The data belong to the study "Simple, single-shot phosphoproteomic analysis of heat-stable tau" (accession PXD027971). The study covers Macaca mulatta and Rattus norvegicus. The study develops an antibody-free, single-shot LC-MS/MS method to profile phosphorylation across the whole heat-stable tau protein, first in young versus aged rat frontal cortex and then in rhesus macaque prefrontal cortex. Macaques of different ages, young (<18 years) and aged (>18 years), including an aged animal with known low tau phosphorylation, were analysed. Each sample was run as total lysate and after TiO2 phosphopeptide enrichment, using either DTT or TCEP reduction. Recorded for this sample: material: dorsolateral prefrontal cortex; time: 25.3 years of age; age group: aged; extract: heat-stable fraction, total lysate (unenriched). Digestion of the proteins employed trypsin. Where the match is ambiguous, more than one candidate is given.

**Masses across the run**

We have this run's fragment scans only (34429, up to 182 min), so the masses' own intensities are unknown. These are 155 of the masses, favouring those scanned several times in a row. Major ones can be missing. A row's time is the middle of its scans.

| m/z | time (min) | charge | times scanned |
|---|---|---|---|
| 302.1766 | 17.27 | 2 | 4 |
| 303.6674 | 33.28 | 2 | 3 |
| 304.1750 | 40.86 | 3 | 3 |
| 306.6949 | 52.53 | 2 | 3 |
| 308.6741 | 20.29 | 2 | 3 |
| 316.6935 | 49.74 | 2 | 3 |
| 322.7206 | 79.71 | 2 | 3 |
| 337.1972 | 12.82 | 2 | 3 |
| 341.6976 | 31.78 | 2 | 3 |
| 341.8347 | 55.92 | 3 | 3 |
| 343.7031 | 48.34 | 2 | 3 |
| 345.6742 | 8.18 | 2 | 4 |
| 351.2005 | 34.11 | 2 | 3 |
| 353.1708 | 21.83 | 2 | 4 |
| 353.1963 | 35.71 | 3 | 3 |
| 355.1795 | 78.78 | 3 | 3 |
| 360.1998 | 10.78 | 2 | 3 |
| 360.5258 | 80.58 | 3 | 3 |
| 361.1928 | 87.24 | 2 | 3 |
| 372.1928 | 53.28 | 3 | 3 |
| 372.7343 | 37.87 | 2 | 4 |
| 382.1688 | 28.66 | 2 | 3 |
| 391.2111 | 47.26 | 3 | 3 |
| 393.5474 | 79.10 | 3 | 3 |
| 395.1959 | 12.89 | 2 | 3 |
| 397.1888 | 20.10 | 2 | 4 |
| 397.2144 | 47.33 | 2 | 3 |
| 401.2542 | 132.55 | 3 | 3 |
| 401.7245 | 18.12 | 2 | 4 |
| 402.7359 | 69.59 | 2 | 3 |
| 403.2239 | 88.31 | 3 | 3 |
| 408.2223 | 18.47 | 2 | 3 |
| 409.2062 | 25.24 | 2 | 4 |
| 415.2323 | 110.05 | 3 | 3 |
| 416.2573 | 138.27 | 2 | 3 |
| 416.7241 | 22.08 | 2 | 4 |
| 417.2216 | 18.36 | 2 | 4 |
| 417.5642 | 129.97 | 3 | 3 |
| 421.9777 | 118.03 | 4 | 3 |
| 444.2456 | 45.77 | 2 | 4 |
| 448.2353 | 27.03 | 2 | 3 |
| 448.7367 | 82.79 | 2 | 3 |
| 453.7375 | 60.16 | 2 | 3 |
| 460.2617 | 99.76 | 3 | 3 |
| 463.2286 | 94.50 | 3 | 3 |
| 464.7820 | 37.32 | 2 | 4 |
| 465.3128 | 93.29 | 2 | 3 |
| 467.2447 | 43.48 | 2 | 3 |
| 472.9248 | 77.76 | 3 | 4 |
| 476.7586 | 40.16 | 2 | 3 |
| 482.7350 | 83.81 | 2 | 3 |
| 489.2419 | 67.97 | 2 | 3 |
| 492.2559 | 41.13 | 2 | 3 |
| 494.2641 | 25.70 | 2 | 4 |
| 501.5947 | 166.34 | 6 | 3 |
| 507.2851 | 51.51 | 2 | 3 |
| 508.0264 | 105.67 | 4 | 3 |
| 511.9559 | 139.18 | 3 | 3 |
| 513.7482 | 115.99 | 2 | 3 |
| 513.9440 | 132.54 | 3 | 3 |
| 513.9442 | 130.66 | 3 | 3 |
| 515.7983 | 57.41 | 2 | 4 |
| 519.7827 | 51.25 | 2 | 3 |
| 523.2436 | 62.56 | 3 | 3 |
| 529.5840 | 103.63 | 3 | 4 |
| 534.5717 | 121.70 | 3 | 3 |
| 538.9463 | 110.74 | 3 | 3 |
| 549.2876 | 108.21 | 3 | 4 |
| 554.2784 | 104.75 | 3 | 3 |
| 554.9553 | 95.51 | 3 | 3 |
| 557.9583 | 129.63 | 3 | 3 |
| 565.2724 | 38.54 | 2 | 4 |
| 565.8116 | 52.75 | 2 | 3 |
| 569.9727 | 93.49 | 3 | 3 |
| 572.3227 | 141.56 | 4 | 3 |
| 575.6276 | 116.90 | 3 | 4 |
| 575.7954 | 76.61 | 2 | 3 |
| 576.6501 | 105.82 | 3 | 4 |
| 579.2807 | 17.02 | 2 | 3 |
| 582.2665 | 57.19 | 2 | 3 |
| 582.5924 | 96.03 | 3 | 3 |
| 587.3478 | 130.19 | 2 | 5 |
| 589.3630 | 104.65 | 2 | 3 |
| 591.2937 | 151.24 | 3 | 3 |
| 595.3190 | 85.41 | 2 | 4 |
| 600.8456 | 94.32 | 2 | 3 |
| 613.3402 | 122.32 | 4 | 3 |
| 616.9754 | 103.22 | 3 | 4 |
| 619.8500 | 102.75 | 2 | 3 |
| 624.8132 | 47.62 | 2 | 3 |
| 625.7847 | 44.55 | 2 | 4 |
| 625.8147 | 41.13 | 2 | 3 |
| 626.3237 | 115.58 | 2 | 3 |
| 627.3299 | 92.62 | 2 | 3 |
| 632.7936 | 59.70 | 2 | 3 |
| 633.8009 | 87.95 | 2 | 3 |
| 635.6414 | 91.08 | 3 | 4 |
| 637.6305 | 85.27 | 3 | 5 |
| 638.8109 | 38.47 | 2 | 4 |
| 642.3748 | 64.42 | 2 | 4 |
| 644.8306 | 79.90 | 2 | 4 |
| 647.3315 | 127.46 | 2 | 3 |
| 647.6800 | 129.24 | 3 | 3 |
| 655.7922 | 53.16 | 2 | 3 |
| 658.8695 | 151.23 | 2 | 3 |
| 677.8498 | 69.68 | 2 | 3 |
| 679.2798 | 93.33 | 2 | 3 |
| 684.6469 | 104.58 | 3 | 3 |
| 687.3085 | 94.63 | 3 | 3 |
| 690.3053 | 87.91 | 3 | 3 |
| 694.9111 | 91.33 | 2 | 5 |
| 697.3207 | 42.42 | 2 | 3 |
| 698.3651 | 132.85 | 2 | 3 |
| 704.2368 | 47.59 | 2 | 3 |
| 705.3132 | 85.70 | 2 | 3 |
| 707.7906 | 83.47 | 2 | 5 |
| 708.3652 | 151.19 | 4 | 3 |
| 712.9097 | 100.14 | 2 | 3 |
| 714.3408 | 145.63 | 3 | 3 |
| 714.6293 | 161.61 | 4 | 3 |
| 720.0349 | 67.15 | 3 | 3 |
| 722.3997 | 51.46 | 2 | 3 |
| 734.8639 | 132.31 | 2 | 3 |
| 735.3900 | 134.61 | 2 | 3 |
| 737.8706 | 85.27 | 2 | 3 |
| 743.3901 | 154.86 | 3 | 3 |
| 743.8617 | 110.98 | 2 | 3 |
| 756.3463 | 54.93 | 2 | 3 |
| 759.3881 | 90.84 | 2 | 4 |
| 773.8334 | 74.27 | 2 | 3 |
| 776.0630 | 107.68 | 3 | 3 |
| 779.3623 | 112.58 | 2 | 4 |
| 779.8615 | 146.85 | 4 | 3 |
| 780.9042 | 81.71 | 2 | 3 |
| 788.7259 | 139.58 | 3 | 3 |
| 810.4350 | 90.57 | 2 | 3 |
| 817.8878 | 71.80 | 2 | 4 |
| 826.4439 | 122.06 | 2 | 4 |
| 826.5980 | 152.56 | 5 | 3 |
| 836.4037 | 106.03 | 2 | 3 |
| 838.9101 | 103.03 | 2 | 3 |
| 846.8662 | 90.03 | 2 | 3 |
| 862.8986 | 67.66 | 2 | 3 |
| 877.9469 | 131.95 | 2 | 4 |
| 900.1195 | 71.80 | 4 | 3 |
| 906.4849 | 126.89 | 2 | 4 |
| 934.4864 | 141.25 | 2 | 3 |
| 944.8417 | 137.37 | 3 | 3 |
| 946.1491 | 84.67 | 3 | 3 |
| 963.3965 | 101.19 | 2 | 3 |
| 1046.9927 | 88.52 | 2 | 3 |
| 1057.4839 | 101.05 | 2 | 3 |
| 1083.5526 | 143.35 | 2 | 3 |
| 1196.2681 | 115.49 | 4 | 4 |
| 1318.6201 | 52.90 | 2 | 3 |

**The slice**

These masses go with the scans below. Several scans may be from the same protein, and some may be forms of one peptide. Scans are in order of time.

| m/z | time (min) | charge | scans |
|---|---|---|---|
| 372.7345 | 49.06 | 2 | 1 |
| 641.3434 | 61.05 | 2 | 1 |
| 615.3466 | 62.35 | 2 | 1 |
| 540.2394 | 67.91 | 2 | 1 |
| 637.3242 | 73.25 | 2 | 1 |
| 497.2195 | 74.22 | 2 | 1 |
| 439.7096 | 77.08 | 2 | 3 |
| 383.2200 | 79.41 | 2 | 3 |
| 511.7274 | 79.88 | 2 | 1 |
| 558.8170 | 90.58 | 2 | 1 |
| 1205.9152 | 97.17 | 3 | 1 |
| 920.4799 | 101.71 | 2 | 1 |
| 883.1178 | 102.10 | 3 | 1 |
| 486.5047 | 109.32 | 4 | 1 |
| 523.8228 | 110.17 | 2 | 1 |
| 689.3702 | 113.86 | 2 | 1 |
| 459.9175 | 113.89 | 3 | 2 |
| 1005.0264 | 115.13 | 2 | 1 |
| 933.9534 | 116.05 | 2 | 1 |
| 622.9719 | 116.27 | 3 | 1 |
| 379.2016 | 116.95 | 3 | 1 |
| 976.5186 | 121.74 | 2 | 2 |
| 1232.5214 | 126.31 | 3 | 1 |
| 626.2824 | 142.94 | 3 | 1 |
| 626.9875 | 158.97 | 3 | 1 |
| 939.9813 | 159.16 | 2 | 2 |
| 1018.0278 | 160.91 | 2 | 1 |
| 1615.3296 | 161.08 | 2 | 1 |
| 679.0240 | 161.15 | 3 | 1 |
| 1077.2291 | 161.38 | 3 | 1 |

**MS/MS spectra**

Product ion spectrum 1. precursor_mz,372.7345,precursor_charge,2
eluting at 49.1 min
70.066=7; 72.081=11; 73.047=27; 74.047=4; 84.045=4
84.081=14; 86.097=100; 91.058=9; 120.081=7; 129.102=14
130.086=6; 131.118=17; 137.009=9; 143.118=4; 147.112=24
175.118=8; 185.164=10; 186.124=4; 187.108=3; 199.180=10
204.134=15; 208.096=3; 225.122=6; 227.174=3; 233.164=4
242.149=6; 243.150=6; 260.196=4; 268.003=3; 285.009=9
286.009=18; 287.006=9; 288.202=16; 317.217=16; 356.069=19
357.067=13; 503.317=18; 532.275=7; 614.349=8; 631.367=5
Peak annotations: y1 +K 147.112, y2 +G 204.134, y3 +L 317.217, y5 +SV 503.317, b2 +LQ 242.149, y1-H2O 129.102, y1-NH3 130.086, y2-H2O 186.124, y2-NH3 187.108, y6-NH3 614.349, b2-NH3 225.122, Imm-V 72.081, Imm-Q-NH3 84.045, Imm-K-NH3 84.081, Imm-L/I 86.097
First choice: LQSVLGK (prob. 0.99)

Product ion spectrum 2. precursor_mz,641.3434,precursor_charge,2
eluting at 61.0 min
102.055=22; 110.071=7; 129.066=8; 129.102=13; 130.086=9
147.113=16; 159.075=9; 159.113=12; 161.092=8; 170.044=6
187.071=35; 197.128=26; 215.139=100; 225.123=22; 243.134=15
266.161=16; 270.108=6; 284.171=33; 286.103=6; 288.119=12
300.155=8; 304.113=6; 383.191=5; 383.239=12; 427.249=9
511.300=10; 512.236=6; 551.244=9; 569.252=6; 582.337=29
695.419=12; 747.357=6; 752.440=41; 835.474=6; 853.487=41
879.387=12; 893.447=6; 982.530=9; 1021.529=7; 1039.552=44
Peak annotations: y1 +K 147.113, y2 +H 284.171, y3 +V 383.239, y4 +Q 511.300, y5 +A 582.337, y6 +L 695.419, y7 +G 752.440, y8 +T 853.487, y8^2 427.249, y9 +E 982.530, y10 +G 1039.552, b2 +EI 243.134, b3 +G 300.155, y1-H2O 129.102, y1-NH3 130.086, y2-H2O 266.161, y8-H2O 835.474, b2-H2O 225.123, b5-H2O 512.236, b6-H2O 569.252, a1 102.055, a2 215.139, internal-TG 159.075, internal-GE 187.071, internal-GET-H2O 270.108, internal-GET 288.119, Imm-H 110.071
First choice: EIGETGLAQVHK (prob. 0.99)

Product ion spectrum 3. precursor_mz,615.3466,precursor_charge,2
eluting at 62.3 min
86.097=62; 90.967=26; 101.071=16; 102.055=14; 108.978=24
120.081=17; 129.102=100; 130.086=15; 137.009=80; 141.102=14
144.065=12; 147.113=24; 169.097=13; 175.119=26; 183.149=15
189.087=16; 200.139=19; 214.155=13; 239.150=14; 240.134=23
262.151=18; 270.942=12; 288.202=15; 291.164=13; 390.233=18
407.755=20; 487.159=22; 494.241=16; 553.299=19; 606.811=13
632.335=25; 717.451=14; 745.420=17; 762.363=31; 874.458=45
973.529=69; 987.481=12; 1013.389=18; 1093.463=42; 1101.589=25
Peak annotations: y1 +R 175.119, y2 +S 262.151, y5 +LQE 632.335, y6 +I 745.420, y7 +E 874.458, y8 +V 973.529, y9 +Q 1101.589, b2-H2O 239.150, b2-NH3 240.134, b5-NH3^2 291.164, Imm-L/I 86.097, Imm-Q 101.071, Imm-E 102.055
First choice: KQVEILQESR (prob. 0.98)

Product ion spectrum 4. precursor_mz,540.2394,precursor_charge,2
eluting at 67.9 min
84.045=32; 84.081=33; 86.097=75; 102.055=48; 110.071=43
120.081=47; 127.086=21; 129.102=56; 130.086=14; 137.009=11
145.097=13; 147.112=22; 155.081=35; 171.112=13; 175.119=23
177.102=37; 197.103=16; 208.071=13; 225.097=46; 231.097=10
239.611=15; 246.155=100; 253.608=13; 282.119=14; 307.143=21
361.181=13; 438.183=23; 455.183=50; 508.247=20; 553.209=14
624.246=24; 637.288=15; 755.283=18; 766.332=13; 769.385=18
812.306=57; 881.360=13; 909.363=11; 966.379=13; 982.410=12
Peak annotations: y1 +K 147.112, y2 +C[+57.0215] 307.143, y3 +M 438.183, y4 +D 553.209, y5 +A 624.246, y6 +M 755.283, y7 +G 812.306, y8 +P 909.363, y8^2 455.183, y9 +G 966.379, b2 +LG 171.112, y1-H2O 129.102, y1-NH3 130.086, Imm-K-NH3 84.081, Imm-L/I 86.097
First choice: LGPGMADMC[+57.0215]K (prob. 0.99)

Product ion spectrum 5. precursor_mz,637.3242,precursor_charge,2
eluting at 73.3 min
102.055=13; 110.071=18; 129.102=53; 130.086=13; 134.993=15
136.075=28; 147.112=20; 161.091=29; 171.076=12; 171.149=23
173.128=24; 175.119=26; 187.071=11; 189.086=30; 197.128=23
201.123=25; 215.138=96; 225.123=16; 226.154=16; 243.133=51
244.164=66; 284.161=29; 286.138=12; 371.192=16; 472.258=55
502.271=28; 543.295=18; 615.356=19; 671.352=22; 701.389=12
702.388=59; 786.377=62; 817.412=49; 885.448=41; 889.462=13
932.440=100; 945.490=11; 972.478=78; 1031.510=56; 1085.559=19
Peak annotations: y1 +K 147.112, y2 +P 244.164, y4 +PM 472.258, y5 +A 543.295, y6 +Q 671.352, y7 +D 786.377, y8 +V 885.448, y9 +S 972.478, y10 +L 1085.559, b2 +TS 189.086, y1-H2O 129.102, y1-NH3 130.086, y2-H2O 226.154, b2-H2O 171.076, b3-H2O 284.161, b4-H2O 371.192, a2 161.091
First choice: TSLSVDQAPMPK (prob. 0.99)

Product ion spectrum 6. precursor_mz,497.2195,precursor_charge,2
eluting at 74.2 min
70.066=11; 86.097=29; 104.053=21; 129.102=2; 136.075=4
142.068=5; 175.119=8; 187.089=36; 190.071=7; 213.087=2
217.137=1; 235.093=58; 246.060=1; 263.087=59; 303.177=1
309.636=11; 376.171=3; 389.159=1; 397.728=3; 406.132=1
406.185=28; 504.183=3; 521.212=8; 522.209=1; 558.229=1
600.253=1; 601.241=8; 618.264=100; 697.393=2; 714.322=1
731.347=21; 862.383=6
Peak annotations: y1 +R 175.119, y2 +Q 303.177, y3 +C 406.185, y4 +D 521.212, y5 +P 618.264, y5^2 309.636, y6 +I 731.347, y7 +M 862.383, b2 +MM 263.087, b3 +I 376.171, y3-NH3 389.159, y4-NH3 504.183, y5-H2O 600.253, y5-NH3 601.241, y6-NH3 714.322, a2 235.093, internal-PD 213.087, Imm-P 70.066, Imm-L/I 86.097, Imm-M 104.053
First choice: MMIPDCQR (prob. 0.99)

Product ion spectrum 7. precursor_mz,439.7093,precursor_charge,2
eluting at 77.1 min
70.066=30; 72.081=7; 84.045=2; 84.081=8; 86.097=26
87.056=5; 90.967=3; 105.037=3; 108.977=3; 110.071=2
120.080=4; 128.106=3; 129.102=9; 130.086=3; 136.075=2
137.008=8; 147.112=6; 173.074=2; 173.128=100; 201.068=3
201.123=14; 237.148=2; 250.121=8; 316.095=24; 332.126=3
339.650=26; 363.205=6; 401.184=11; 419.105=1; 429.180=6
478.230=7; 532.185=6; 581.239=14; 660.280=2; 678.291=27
Peak annotations: y1 +K 147.112, y2 +C 250.121, y3 +I 363.205, y4 +D 478.230, y5 +C 581.239, y6 +P 678.291, y6^2 339.650, b2 +SL 201.123, b4 +PC 401.184, y1-H2O 129.102, y1-NH3 130.086, y6-H2O 660.280, a2 173.128, internal-PC-CO 173.074, internal-PC 201.068, internal-PCD 316.095, internal-CDI 332.126, internal-LPCD 429.180, internal-PCDIC 532.185, Imm-P 70.066, Imm-K-NH3 84.081, Imm-L/I 86.097
First choice: SLPCDICK (prob. 0.99)

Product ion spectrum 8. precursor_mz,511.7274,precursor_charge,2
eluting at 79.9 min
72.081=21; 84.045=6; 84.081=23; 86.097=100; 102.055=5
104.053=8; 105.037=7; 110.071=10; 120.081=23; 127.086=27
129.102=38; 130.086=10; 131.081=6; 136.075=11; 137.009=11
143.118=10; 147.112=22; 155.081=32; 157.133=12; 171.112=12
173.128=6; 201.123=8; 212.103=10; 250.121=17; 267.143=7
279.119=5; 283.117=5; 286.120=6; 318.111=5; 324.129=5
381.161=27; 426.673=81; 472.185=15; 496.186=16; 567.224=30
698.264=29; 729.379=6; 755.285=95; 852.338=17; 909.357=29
Against scan 4, this peptide measures about 57.02 Da lighter. Recurring here: that scan's b2 and y1. Moved by the same mass: that scan's y2 to 250.121, y3 to 381.161, y4 to 496.186, y5 to 567.224, y6 to 698.264.
Peak annotations: y1 +K 147.112, y2 +C 250.121, y3 +M 381.161, y4 +D 496.186, y5 +A 567.224, y6 +M 698.264, y7 +G 755.285, y8 +P 852.338, y8^2 426.673, y9 +G 909.357, b2 +LG 171.112, y1-H2O 129.102, y1-NH3 130.086, a2 143.118, internal-GP-CO 127.086, internal-GP 155.081, internal-GPG 212.103, internal-PGM 286.120, internal-MAD 318.111, internal-PGMAD 472.185, Imm-K-NH3 84.081, Imm-L/I 86.097, Imm-M 104.053
First choice: LGPGMADMCK (prob. 0.99)

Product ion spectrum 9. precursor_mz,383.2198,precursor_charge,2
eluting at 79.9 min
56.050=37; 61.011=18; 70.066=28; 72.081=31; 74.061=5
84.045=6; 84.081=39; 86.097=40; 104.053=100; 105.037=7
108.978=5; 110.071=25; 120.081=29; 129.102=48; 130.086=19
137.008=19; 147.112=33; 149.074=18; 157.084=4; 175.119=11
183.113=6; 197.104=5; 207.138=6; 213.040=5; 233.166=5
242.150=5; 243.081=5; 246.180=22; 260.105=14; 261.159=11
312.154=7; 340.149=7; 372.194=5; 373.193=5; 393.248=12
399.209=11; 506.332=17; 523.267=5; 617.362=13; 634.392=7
Peak annotations: nothing assigned
First choice: no confident match

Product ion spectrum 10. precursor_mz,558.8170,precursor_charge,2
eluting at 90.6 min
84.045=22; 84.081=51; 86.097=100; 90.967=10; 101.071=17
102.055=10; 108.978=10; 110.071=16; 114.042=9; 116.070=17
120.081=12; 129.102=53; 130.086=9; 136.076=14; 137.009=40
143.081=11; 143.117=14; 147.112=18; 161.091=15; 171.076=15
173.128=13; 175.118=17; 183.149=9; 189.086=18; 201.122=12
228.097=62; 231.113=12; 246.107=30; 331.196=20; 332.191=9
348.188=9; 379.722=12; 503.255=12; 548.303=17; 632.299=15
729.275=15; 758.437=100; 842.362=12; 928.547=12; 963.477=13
Peak annotations: y1 +K 147.112, y3 +SN 348.188, y5 +SL 548.303, y6^2 +L 331.196, y7 +P 758.437, y7^2 379.722, y9 +GL 928.547, b2 +ST 189.086, b3 +G 246.107, y1-H2O 129.102, y1-NH3 130.086, b2-H2O 171.076, b3-H2O 228.097, a2 161.091, internal-LS-CO 173.128, internal-LS 201.122, Imm-K-NH3 84.081, Imm-L/I 86.097
First choice: STGLPLSLSNK (prob. 0.99)

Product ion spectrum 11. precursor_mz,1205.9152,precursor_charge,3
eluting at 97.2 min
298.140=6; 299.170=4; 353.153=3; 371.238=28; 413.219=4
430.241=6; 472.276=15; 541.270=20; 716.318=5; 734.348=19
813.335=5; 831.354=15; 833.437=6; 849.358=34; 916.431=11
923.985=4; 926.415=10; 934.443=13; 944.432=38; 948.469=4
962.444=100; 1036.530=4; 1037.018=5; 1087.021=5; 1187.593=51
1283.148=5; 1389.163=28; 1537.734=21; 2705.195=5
Peak annotations: y3 +VPR 371.238, y19^2 1036.530, y26^2 1389.163, y29^2 +PAE 1537.734, b3 +VAQ 299.170, b4 +N 413.219, b5 +Q 541.270, internal-PAE 298.140
First choice: VAQNQPAEPDASAYTPESPQEELPSRPAPADVPR with an M+1 precursor (prob. 0.60) / something else (prob. 0.40)

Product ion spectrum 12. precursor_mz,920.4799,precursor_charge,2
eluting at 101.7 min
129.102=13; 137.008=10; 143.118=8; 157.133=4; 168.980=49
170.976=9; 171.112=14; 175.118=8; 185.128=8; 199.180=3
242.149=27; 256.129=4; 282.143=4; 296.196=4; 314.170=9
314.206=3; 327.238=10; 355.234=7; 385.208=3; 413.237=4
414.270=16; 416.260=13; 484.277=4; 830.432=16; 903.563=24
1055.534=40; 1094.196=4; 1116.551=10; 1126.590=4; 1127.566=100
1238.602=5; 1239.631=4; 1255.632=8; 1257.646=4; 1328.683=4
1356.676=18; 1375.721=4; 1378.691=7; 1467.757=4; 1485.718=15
Peak annotations: y1 +R 175.118, y11 1356.676, y12 +E 1485.718, b2 +LA 185.128, b3 +G 242.149, b4 +L 355.234, b5 +E 484.277, a2 157.133, a4 327.238
First choice: LAGLEEVSC[+57.0215]PRPREAR (prob. 0.80) / something else (prob. 0.20)

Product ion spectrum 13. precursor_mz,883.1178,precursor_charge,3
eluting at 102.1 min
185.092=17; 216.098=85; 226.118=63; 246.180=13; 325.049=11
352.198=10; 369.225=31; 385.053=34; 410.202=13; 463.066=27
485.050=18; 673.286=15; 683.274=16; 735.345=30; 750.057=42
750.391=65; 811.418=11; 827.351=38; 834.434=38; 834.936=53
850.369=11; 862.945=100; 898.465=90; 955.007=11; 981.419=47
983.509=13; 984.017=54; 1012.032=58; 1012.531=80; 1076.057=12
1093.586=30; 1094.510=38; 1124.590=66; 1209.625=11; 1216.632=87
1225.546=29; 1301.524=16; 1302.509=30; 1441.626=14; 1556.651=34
Peak annotations: y3 +PPR 369.225, y16^2 834.434, y17^2 +G 862.945, y18^2 +A 898.465, y19^2 +L 955.007, y20^2 +G 983.509, y21^2 +G 1012.032, y22^2 +Q 1076.057, y23^2 +P 1124.590, y25^2 +PS 1216.632, y25^3 811.418, b2 +SQ 216.098, y3-NH3 352.198, internal-PS 185.092, internal-QP 226.118, internal-QPSP 410.202, y16^2 isotope 834.936, y21^2 isotope 1012.531
First choice: SQPSPQGGLAGPGPAGYSTARPMIPPR (prob. 0.90)

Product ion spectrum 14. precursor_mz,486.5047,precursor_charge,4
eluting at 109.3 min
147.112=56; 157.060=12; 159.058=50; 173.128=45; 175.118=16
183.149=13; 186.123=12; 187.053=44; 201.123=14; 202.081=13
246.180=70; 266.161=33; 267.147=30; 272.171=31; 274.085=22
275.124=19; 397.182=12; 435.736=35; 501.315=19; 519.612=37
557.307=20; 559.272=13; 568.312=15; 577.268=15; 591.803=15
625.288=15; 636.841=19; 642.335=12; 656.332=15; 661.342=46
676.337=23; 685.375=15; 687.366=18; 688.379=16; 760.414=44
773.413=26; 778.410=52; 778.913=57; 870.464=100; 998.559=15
Peak annotations: y1 +R 175.118, y2 +P 272.171, y4 +TK 501.315, y5 +C[+57.0215] 661.342, y6 +V 760.414, y11^2 685.375, y12^2 +W 778.410, b2 +SN 202.081, b10^2 591.803, y12^2 isotope 778.913
First choice: SNGKWDRPQIVC[+57.0215]TKPR with an M+1 precursor (prob. 0.75) / SN[+0.9840]GKWDRPQIVC[+57.0215]TKPR (prob. 0.10)

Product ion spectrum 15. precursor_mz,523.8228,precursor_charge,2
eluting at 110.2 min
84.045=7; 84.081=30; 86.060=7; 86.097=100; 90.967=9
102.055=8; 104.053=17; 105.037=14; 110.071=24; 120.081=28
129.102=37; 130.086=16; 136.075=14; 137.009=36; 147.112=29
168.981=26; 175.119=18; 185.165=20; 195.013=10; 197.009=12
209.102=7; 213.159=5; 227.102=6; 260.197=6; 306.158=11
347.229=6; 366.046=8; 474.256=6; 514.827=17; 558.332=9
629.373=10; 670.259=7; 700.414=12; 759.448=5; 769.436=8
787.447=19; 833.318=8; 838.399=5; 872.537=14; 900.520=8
Peak annotations: nothing assigned
First choice: not identified

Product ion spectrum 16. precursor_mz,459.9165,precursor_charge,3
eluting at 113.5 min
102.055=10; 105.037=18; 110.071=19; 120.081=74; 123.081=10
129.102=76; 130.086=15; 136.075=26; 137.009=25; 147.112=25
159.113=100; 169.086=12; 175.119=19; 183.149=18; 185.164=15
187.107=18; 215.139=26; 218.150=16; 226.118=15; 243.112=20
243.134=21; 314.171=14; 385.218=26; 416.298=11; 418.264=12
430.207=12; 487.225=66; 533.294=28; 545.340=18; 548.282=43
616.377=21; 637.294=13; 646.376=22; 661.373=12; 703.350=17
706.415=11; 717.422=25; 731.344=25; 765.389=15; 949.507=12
Peak annotations: y1 +K 147.112, y5 637.294, y6 +K 765.389, y8 +AL 949.507, b2 +SV 187.107, y1-H2O 129.102, y1-NH3 130.086, a2 159.113, internal-IEA 314.171, Imm-E 102.055, Imm-F 120.081
First choice: SVIEALKDNFNK (prob. 0.90)
Likely co-fragmented peptide: TRGDGPFLDSLAK [z=3] - y2 218.150, y4 418.264, b4 430.207, b5 487.225, y5 533.294, y6 646.376, b7 731.344

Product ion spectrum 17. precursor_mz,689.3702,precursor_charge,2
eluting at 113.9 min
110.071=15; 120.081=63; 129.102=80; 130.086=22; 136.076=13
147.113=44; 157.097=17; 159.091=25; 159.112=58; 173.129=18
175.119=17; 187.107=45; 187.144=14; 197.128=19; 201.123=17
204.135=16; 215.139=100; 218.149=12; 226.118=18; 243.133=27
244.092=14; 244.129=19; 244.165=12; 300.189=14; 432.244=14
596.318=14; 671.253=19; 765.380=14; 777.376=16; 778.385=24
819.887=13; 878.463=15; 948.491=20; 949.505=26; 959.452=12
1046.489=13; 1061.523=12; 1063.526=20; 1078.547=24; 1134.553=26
The same neutral mass as scan 16, at another charge and at about the same time. Shared peaks include scan 16's b2, y1, y6 and y8.
Peak annotations: y1 +K 147.113, y6 765.380, y7 +L 878.463, y8 +A 949.505, y9 +E 1078.547, y10^2 +I 596.318, b2 +SV 187.107, b3 +I 300.189, y1-H2O 129.102, y1-NH3 130.086, y2-NH3 244.129, y9-NH3 1061.523, a2 159.112, Imm-F 120.081
First choice: SVIEALKDNFNK (prob. 0.99)

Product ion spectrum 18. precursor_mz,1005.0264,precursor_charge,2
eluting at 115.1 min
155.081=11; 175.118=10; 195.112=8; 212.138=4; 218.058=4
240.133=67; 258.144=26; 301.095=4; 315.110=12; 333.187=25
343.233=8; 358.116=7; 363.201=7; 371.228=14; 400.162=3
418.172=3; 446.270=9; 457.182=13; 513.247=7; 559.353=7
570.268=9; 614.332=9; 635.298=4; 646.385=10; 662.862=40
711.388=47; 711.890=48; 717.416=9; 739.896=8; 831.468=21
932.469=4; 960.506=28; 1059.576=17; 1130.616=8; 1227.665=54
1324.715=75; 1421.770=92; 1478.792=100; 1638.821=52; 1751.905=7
Peak annotations: y1 +R 175.118, y3 +GT 333.187, y4 +I 446.270, y5 +L 559.353, y6 +S 646.385, y7 +A 717.416, y8 +N 831.468, y9 +E 960.506, y10 +V 1059.576, y11 +A 1130.616, y12 +P 1227.665, y12^2 614.332, y13 +P 1324.715, y13^2 662.862, y14 +P 1421.770, y14^2 711.388, y15 +G 1478.792, y15^2 739.896, y16 +C[+57.0215] 1638.821, y17 +L 1751.905, b3 +GTV 258.144, b4 +L 371.228, b3-H2O 240.133, b5-H2O 513.247, b6-H2O 570.268, b10-H2O 932.469, a4 343.233, internal-GP 155.081, internal-PP 195.112, internal-C[+57.0215]G 218.058, internal-C[+57.0215]GP 315.110, internal-PPPA 363.201, y14^2 isotope 711.890
First choice: GTVLC[+57.0215]GPPPAVENASLIGTR (prob. 0.99)

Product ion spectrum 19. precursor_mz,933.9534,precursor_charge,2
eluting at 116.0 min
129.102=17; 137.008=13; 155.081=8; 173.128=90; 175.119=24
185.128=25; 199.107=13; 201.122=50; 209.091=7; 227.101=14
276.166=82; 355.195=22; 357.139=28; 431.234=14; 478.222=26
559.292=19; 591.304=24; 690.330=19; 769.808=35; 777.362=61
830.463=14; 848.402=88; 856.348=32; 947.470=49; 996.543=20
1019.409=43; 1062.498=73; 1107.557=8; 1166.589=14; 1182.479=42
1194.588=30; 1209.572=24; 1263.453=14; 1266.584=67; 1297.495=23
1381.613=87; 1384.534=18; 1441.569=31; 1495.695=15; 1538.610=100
Peak annotations: y1 +R 175.119, y3 +QQ 431.234, y4 +Q 559.292, y5 +M 690.330, y6 +S 777.362, y7 +A 848.402, y8 +V 947.470, y9 +D 1062.498, y10 +F 1209.572, y11 +G 1266.584, y12 +D 1381.613, b2 +IA 185.128, b4-H2O 355.195, internal-SL-CO 173.128, internal-SL 201.122
First choice: IATSLDGFDVASMQQQR (prob. 0.99)

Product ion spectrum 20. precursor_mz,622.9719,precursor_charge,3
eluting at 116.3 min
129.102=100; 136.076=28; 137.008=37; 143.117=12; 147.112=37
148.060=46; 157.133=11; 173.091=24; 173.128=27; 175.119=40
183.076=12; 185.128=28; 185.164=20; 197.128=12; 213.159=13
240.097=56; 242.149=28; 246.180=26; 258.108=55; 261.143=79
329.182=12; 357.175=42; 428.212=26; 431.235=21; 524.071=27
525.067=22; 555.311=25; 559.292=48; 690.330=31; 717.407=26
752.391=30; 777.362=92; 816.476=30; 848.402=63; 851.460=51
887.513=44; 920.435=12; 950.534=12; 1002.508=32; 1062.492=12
Same neutral mass as scan 19, at another charge and at about the same time. The peaks in common include scan 19's b2, y1, y3, y4, y5, y6, y7 and y9.
Peak annotations: y1 +R 175.119, y3 +QQ 431.235, y4 +Q 559.292, y5 +M 690.330, y6 +S 777.362, y7 +A 848.402, y9 +DV 1062.492, b2 +IA 185.128, b9 920.435, a2 157.133
First choice: IATSLDGFDVASMQQQR (prob. 0.99)

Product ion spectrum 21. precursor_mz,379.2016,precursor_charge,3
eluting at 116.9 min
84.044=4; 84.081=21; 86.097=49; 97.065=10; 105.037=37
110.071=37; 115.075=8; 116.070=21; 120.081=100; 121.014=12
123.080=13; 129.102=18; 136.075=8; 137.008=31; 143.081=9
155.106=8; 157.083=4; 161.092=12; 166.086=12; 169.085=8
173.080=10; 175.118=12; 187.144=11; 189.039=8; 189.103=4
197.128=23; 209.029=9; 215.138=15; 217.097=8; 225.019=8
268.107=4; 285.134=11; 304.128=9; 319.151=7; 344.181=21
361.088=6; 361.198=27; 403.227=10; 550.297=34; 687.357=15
Peak annotations: y1 +R 175.118, y3 +VE 403.227, y4 +F 550.297, y5 +H 687.357, y5^2 344.181, a2 161.092, internal-TL-CO 187.144, internal-TL-H2O 197.128, internal-TL 215.138, internal-FH 285.134, Imm-E-H2O 84.044, Imm-L/I 86.097, Imm-H 110.071, Imm-F 120.081
First choice: STLFHFVER (prob. 0.98)

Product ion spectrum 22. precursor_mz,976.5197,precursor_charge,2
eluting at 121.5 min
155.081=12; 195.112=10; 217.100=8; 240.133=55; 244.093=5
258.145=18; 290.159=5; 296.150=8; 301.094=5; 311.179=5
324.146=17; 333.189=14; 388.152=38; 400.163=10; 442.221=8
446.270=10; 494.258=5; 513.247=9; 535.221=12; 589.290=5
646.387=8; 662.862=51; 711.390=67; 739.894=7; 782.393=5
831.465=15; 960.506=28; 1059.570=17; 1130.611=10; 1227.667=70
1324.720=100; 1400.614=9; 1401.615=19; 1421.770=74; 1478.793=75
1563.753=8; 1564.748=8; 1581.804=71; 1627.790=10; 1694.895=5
Relative to scan 18, this peptide measures about 57.01 Da lighter. Shared peaks include that scan's y11, y12, y13, y13^2, y14, y14^2, y15 and y15^2.
Peak annotations: y3 +GTR 333.189, y4 +I 446.270, y6 +SL 646.387, y8 +NA 831.465, y9 +E 960.506, y10 +V 1059.570, y11 +A 1130.611, y12 +P 1227.667, y13 +P 1324.720, y13^2 662.862, y14 +P 1421.770, y14^2 711.390, y15 +G 1478.793, y15^2 739.894, b5-H2O 513.247, internal-GP 155.081, internal-PP 195.112, internal-EN 244.093, internal-PPAVE 494.258
First choice: TVLC[+57.0215]GPPPAVENASLIGTR (prob. 0.99)

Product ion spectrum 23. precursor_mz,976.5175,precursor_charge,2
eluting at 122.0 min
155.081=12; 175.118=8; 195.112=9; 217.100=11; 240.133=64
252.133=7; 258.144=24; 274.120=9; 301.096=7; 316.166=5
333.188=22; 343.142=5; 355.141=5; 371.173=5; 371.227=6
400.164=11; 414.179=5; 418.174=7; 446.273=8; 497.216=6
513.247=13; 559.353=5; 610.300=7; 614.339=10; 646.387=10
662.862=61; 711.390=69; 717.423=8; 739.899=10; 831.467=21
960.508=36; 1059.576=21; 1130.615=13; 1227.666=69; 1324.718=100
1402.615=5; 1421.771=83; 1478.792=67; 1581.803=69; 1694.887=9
Relative to scan 18, the neutral mass is about 57.02 Da lighter. Recurring here: scan 18's y12, y12^2, y13, y13^2, y14, y14^2, y15 and y15^2. Moved by the same mass: that scan's y16 to 1581.803, y17 to 1694.887.
Peak annotations: y1 +R 175.118, y3 +GT 333.188, y4 +I 446.273, y5 +L 559.353, y6 +S 646.387, y7 +A 717.423, y8 +N 831.467, y9 +E 960.508, y10 +V 1059.576, y11 +A 1130.615, y12 +P 1227.666, y12^2 614.339, y13 +P 1324.718, y13^2 662.862, y14 +P 1421.771, y14^2 711.390, y15 +G 1478.792, y15^2 739.899, y16 +C 1581.803, y17 +L 1694.887, b3 +GTV 258.144, b4 +L 371.227, b3-H2O 240.133, b6-H2O 513.247, b7-H2O 610.300, internal-GP 155.081, internal-PP 195.112, internal-LC 217.100, internal-GPP 252.133, internal-LCG 274.120, internal-VLC 316.166, internal-CGPP 355.141, internal-LCGP 371.173
First choice: GTVLCGPPPAVENASLIGTR (prob. 0.99)

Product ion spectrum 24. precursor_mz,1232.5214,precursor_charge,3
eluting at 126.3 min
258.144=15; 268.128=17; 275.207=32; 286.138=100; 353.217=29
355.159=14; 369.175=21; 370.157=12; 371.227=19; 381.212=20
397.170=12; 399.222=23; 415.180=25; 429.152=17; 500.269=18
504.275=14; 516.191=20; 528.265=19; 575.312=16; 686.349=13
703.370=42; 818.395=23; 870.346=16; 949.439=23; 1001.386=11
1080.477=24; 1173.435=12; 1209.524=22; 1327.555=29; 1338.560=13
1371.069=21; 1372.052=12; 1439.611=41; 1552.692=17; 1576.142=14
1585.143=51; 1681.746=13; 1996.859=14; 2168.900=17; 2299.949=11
Peak annotations: y2 +KK 275.207, y4 +ND 504.275, y5 +A 575.312, y6 +Q 703.370, y7 +D 818.395, y8 +M 949.439, y9 +M 1080.477, y10 +E 1209.524, y11 +E 1338.560, y12 +T 1439.611, y13 +I 1552.692, y14 +E 1681.746, b3 +EGV 286.138, b4 +I 399.222, b5 +E 528.265, y6-NH3 686.349, y28-NH3^2 1576.142, b3-H2O 268.128, b4-H2O 381.212, a3 258.144, a4 371.227, a5 500.269, internal-PQE 355.159, internal-PDTDS 516.191
First choice: EGVIEPDTDSPQEMGDENAEITEEMMDQANDKK (prob. 0.90)

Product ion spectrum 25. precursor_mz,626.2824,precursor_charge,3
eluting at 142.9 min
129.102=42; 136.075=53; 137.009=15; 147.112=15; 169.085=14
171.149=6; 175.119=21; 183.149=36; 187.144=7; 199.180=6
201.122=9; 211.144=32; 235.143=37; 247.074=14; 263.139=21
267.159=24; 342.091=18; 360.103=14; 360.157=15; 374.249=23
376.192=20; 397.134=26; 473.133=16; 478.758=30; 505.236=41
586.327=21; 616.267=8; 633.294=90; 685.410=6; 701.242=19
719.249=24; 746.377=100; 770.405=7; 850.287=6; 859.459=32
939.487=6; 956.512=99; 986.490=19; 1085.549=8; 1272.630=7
Peak annotations: y1 +R 175.119, y3 +NS 376.192, y4 +E 505.236, y5 +Q 633.294, y6 +L 746.377, y7 +L 859.459, y8 +P 956.512, y8^2 478.758, b3 +EDD 360.103, b6 +MLD 719.249, b7 +M 850.287, y5-NH3 616.267, y8-NH3 939.487, b3-H2O 342.091, b4-H2O 473.133, b6-H2O 701.242, internal-PL-CO 183.149, internal-PL 211.144, internal-DM 247.074, internal-DML 360.157
First choice: EDDMLDMAPLLQENSR (prob. 0.99)

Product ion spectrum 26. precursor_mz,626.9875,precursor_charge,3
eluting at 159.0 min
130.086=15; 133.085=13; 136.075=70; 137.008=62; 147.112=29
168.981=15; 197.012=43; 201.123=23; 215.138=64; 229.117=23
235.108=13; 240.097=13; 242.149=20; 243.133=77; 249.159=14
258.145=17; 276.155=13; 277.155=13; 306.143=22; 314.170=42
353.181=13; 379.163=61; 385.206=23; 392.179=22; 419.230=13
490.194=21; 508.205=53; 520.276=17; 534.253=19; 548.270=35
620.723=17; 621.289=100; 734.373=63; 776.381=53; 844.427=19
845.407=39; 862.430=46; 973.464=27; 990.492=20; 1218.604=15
Peak annotations: y1 +K 147.112, y2 +E 276.155, y3 +C 379.163, y4 +E 508.205, y5 +L 621.289, y6 +I 734.373, y7 +Q 862.430, y8 +Q 990.492, y10 +DL 1218.604, b2 +LE 243.133, b3 +A 314.170, b4 +A 385.206, b5 +Y 548.270, b7 +LD 776.381, y1-NH3 130.086, y2-H2O 258.145, y4-H2O 490.194, y7-H2O 844.427, y7-NH3 845.407, y8-NH3 973.464, a2 215.138, a5 520.276, internal-LD-CO 201.123, internal-LD 229.117, internal-AY 235.108, internal-LQ 242.149, internal-YL-CO 249.159, internal-YL 277.155, internal-AAY 306.143, internal-YLD 392.179, internal-AAYL 419.230, Imm-Y 136.075
First choice: LEAAYLDLQQILECEK (prob. 0.99)

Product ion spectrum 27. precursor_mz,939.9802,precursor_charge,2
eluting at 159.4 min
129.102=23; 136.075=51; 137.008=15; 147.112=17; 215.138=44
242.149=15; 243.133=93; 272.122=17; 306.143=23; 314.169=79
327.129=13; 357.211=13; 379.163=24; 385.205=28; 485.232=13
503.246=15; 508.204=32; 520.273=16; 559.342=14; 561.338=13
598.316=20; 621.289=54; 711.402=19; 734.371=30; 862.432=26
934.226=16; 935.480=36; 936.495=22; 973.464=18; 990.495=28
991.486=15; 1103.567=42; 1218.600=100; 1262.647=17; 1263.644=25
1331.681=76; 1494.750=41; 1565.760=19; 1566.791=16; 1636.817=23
The same neutral mass as scan 26, at another charge and at about the same time. Recurring here: that scan's y1, y3, y4, y5, y6, y7, y8 and y10.
Peak annotations: y1 +K 147.112, y3 +CE 379.163, y4 +E 508.204, y5 +L 621.289, y6 +I 734.371, y7 +Q 862.432, y8 +Q 990.495, y9 +L 1103.567, y10 +D 1218.600, y11 +L 1331.681, y12 +Y 1494.750, y14 +AA 1636.817, b2 +LE 243.133, b3 +A 314.169, b4 +A 385.205, y1-H2O 129.102, y8-NH3 973.464, a2 215.138, a4 357.211, internal-LQ 242.149, internal-EAA 272.122, internal-AAY 306.143, internal-DLQQ 485.232, Imm-Y 136.075
First choice: LEAAYLDLQQILECEK (prob. 0.99)

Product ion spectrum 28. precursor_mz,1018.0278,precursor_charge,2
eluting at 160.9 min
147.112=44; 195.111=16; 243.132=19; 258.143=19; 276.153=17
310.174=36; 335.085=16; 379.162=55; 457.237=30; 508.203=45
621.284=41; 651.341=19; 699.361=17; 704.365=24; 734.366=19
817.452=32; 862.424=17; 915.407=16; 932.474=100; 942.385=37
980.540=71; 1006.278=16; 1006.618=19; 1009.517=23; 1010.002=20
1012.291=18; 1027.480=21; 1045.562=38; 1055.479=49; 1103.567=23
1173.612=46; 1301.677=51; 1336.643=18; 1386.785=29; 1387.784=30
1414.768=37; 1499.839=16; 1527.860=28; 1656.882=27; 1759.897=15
Compared with scan 27, the neutral mass is about 156.10 Da heavier. Recurring here: scan 27's y1, y3, y4, y5, y6, y7 and y9.
Peak annotations: y1 +K 147.112, y2 +E 276.153, y3 +C 379.162, y4 +E 508.203, y5 +L 621.284, y6 +I 734.366, y7 +Q 862.424, y9 +LQ 1103.567, b6 704.365, b7 +L 817.452, b8 +D 932.474, b9 +L 1045.562, b10 +Q 1173.612, b11 +Q 1301.677, b11^2 651.341, b12 +I 1414.768, b13 +L 1527.860, b14 +E 1656.882, b15 +C 1759.897, y2-H2O 258.143, b12-NH3^2 699.361, a13 1499.839, precursor-NH3^2 1009.517, internal-LE 243.132
First choice: RLEAAYLDLQQILECEK (prob. 0.99)

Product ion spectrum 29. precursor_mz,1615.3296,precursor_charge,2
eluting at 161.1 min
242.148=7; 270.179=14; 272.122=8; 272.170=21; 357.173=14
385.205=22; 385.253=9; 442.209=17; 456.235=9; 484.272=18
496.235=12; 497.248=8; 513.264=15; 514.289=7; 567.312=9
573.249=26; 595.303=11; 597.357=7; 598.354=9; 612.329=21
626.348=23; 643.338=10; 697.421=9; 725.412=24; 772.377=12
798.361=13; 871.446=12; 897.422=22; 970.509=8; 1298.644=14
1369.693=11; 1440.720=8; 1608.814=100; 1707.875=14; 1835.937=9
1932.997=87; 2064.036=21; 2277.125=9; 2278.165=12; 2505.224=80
Peak annotations: y2 +PR 272.170, y3 +I 385.253, y4 +E 514.289, y5 +E 643.338, y6 +E 772.377, y7 +V 871.446, y8 +V 970.509, y11 +AQE 1298.644, y12 +A 1369.693, y13 +A 1440.720, y15 +PA 1608.814, y16 +V 1707.875, y18 +GA 1835.937, y19 +P 1932.997, y20 +M 2064.036, y23 +GGV 2277.125, y25 +PM 2505.224, b2 +IQ 242.148, b3 +D 357.173, b4 +V 456.235, b5 +G 513.264, b6 +L 626.348, b7 +V 725.412, b5-NH3 496.235, a6 598.354, a7 697.421, internal-VGL 270.179, internal-DVG 272.122, internal-DVGL 385.205, internal-PMGGV 442.209, internal-PMGGVM 573.249
First choice: IQDVGLVPMGGVMPGAVPAAAAQEVVEEEIPR (prob. 0.99)

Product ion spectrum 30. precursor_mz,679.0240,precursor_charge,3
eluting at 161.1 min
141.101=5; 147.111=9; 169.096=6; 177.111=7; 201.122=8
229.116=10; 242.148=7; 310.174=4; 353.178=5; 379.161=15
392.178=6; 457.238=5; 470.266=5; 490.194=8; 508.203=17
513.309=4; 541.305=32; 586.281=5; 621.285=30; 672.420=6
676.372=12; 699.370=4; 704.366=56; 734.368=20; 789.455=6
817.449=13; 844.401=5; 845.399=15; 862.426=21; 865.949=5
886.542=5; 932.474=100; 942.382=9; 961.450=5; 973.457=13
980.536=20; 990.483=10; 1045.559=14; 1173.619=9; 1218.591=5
Same neutral mass as scan 28, in a different charge state and at about the same time. Recurring here: that scan's b9, b10, y1, y3, y4, y5, y6 and y7.
Peak annotations: y1 +K 147.111, y3 +CE 379.161, y4 +E 508.203, y5 +L 621.285, y6 +I 734.368, y7 +Q 862.426, y8 +Q 990.483, y10 +DL 1218.591, b4 470.266, b5 +A 541.305, b6 +Y 704.366, b7 +L 817.449, b8 +D 932.474, b9 +L 1045.559, b10 +Q 1173.619, y4-H2O 490.194, y7-NH3 845.399, y8-NH3 973.457, b12-NH3^2 699.370, a5 513.309, a6 676.372, a7 789.455, internal-LD-CO 201.122, internal-LD 229.116, internal-LQ 242.148, internal-YLD 392.178
First choice: RLEAAYLDLQQILECEK (prob. 0.99)

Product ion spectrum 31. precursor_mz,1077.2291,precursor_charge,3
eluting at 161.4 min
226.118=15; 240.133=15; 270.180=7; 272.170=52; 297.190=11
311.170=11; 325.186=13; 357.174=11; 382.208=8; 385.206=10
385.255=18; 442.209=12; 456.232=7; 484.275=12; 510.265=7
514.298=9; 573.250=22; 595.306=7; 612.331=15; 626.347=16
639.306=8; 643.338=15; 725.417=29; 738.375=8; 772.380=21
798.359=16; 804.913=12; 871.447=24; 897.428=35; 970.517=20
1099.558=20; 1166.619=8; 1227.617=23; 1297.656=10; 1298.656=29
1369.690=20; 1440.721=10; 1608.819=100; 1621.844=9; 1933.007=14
The same neutral mass as scan 29, in a different charge state and at about the same time. Recurring here: that scan's y6, y7, y8, y11, y12, y13, y15 and y19.
Peak annotations: y2 +PR 272.170, y3 +I 385.255, y4 +E 514.298, y5 +E 643.338, y6 +E 772.380, y7 +V 871.447, y8 +V 970.517, y9 +E 1099.558, y10 +Q 1227.617, y11 +A 1298.656, y12 +A 1369.690, y13 +A 1440.721, y15 +PA 1608.819, y15^2 804.913, y19 1933.007, b3 +IQD 357.174, b6 +VGL 626.347, b7 +V 725.417, b12 1166.619, b13 +M 1297.656, b17 1621.844, internal-PGA 226.118, internal-PAA 240.133, internal-VGL 270.180, internal-PAAA 311.170, internal-PGAV 325.186, internal-PAAAA 382.208, internal-DVGL 385.206, internal-PMGGV 442.209, internal-PAAAAQ 510.265, internal-PMGGVM 573.250
First choice: IQDVGLVPMGGVMPGAVPAAAAQEVVEEEIPR (prob. 0.99)

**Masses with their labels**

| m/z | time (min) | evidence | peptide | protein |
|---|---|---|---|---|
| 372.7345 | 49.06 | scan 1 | LQSVLGK | DCTN2 |
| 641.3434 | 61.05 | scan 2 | EIGETGLAQVHK | NCAN |
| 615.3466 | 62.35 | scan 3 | KQVEILQESR | TBCA |
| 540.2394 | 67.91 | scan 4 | LGPGMADMC[+57.0215]K | Prosaposin (G7N278) |
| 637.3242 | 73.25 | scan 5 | TSLSVDQAPMPK | JCAD |
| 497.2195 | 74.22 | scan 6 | MMIPDCQR | TBCA |
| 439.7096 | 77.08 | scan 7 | SLPCDICK | Prosaposin (G7N278) |
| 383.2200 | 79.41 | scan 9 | no label | - |
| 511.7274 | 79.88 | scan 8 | LGPGMADMCK | Prosaposin (G7N278) |
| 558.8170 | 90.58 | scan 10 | STGLPLSLSNK | JCAD |
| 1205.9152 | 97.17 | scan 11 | VAQNQPAEPDASAYTPESPQEELPSRPAPADVPR with an M+1 precursor (uncertain) | JCAD, if the peptide is right |
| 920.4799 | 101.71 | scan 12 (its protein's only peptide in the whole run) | LAGLEEVSC[+57.0215]PRPREAR (uncertain) | SPOC domain-containing protein 1 (G7MI79), if the peptide is right (rests on one peptide) |
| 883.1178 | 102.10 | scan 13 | SQPSPQGGLAGPGPAGYSTARPMIPPR | SYNJ1 |
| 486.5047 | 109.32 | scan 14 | SNGKWDRPQIVC[+57.0215]TKPR with an M+1 precursor (modification uncertain) | NCAN |
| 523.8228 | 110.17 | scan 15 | no label | - |
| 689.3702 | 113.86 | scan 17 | SVIEALKDNFNK | MRRF |
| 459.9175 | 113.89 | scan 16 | SVIEALKDNFNK | MRRF |
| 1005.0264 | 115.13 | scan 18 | GTVLC[+57.0215]GPPPAVENASLIGTR | NCAN |
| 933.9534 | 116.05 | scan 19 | IATSLDGFDVASMQQQR | PLIN3 |
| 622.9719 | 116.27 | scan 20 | IATSLDGFDVASMQQQR | PLIN3 |
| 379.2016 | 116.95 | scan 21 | STLFHFVER | JCAD |
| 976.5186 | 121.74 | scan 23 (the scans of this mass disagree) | GTVLCGPPPAVENASLIGTR | NCAN |
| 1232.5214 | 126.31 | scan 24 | EGVIEPDTDSPQEMGDENAEITEEMMDQANDKK | STI1 domain-containing protein (G7N3X8) |
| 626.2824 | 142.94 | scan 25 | EDDMLDMAPLLQENSR | FDX2 |
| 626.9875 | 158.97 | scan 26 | LEAAYLDLQQILECEK | TBCA |
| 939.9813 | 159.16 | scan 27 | LEAAYLDLQQILECEK | TBCA |
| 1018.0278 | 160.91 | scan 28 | RLEAAYLDLQQILECEK | TBCA |
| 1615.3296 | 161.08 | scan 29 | IQDVGLVPMGGVMPGAVPAAAAQEVVEEEIPR | SLC25A10 |
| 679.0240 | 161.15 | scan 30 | RLEAAYLDLQQILECEK | TBCA |
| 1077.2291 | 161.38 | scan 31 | IQDVGLVPMGGVMPGAVPAAAAQEVVEEEIPR | SLC25A10 |

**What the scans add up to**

- Scans 2, 14, 18, 22 and 23: 4 peptides of Neurocan core protein (NCAN, A0A5F7ZUP0). These scans cover residues 707-718, 1210-1229 and 1259-1274 of its 1320 residues.
- Scans 3, 6, 26, 27, 28 and 30: 4 peptides of Tubulin-specific chaperone A (TBCA, H9EXE9). These scans cover residues 52-86 of its 108 residues.
- Scans 4, 7 and 8: 2 peptides of Prosaposin (EGK_19750, G7N278). These scans cover residues 60-67 and 233-242 of its 562 residues.
- Scans 5, 10 and 21: 3 peptides of Junctional cadherin 5 associated (JCAD, F7F6K7). These scans cover residues 767-778, 1026-1036 and 1211-1219 of its 1356 residues. Scan 11 may belong here too.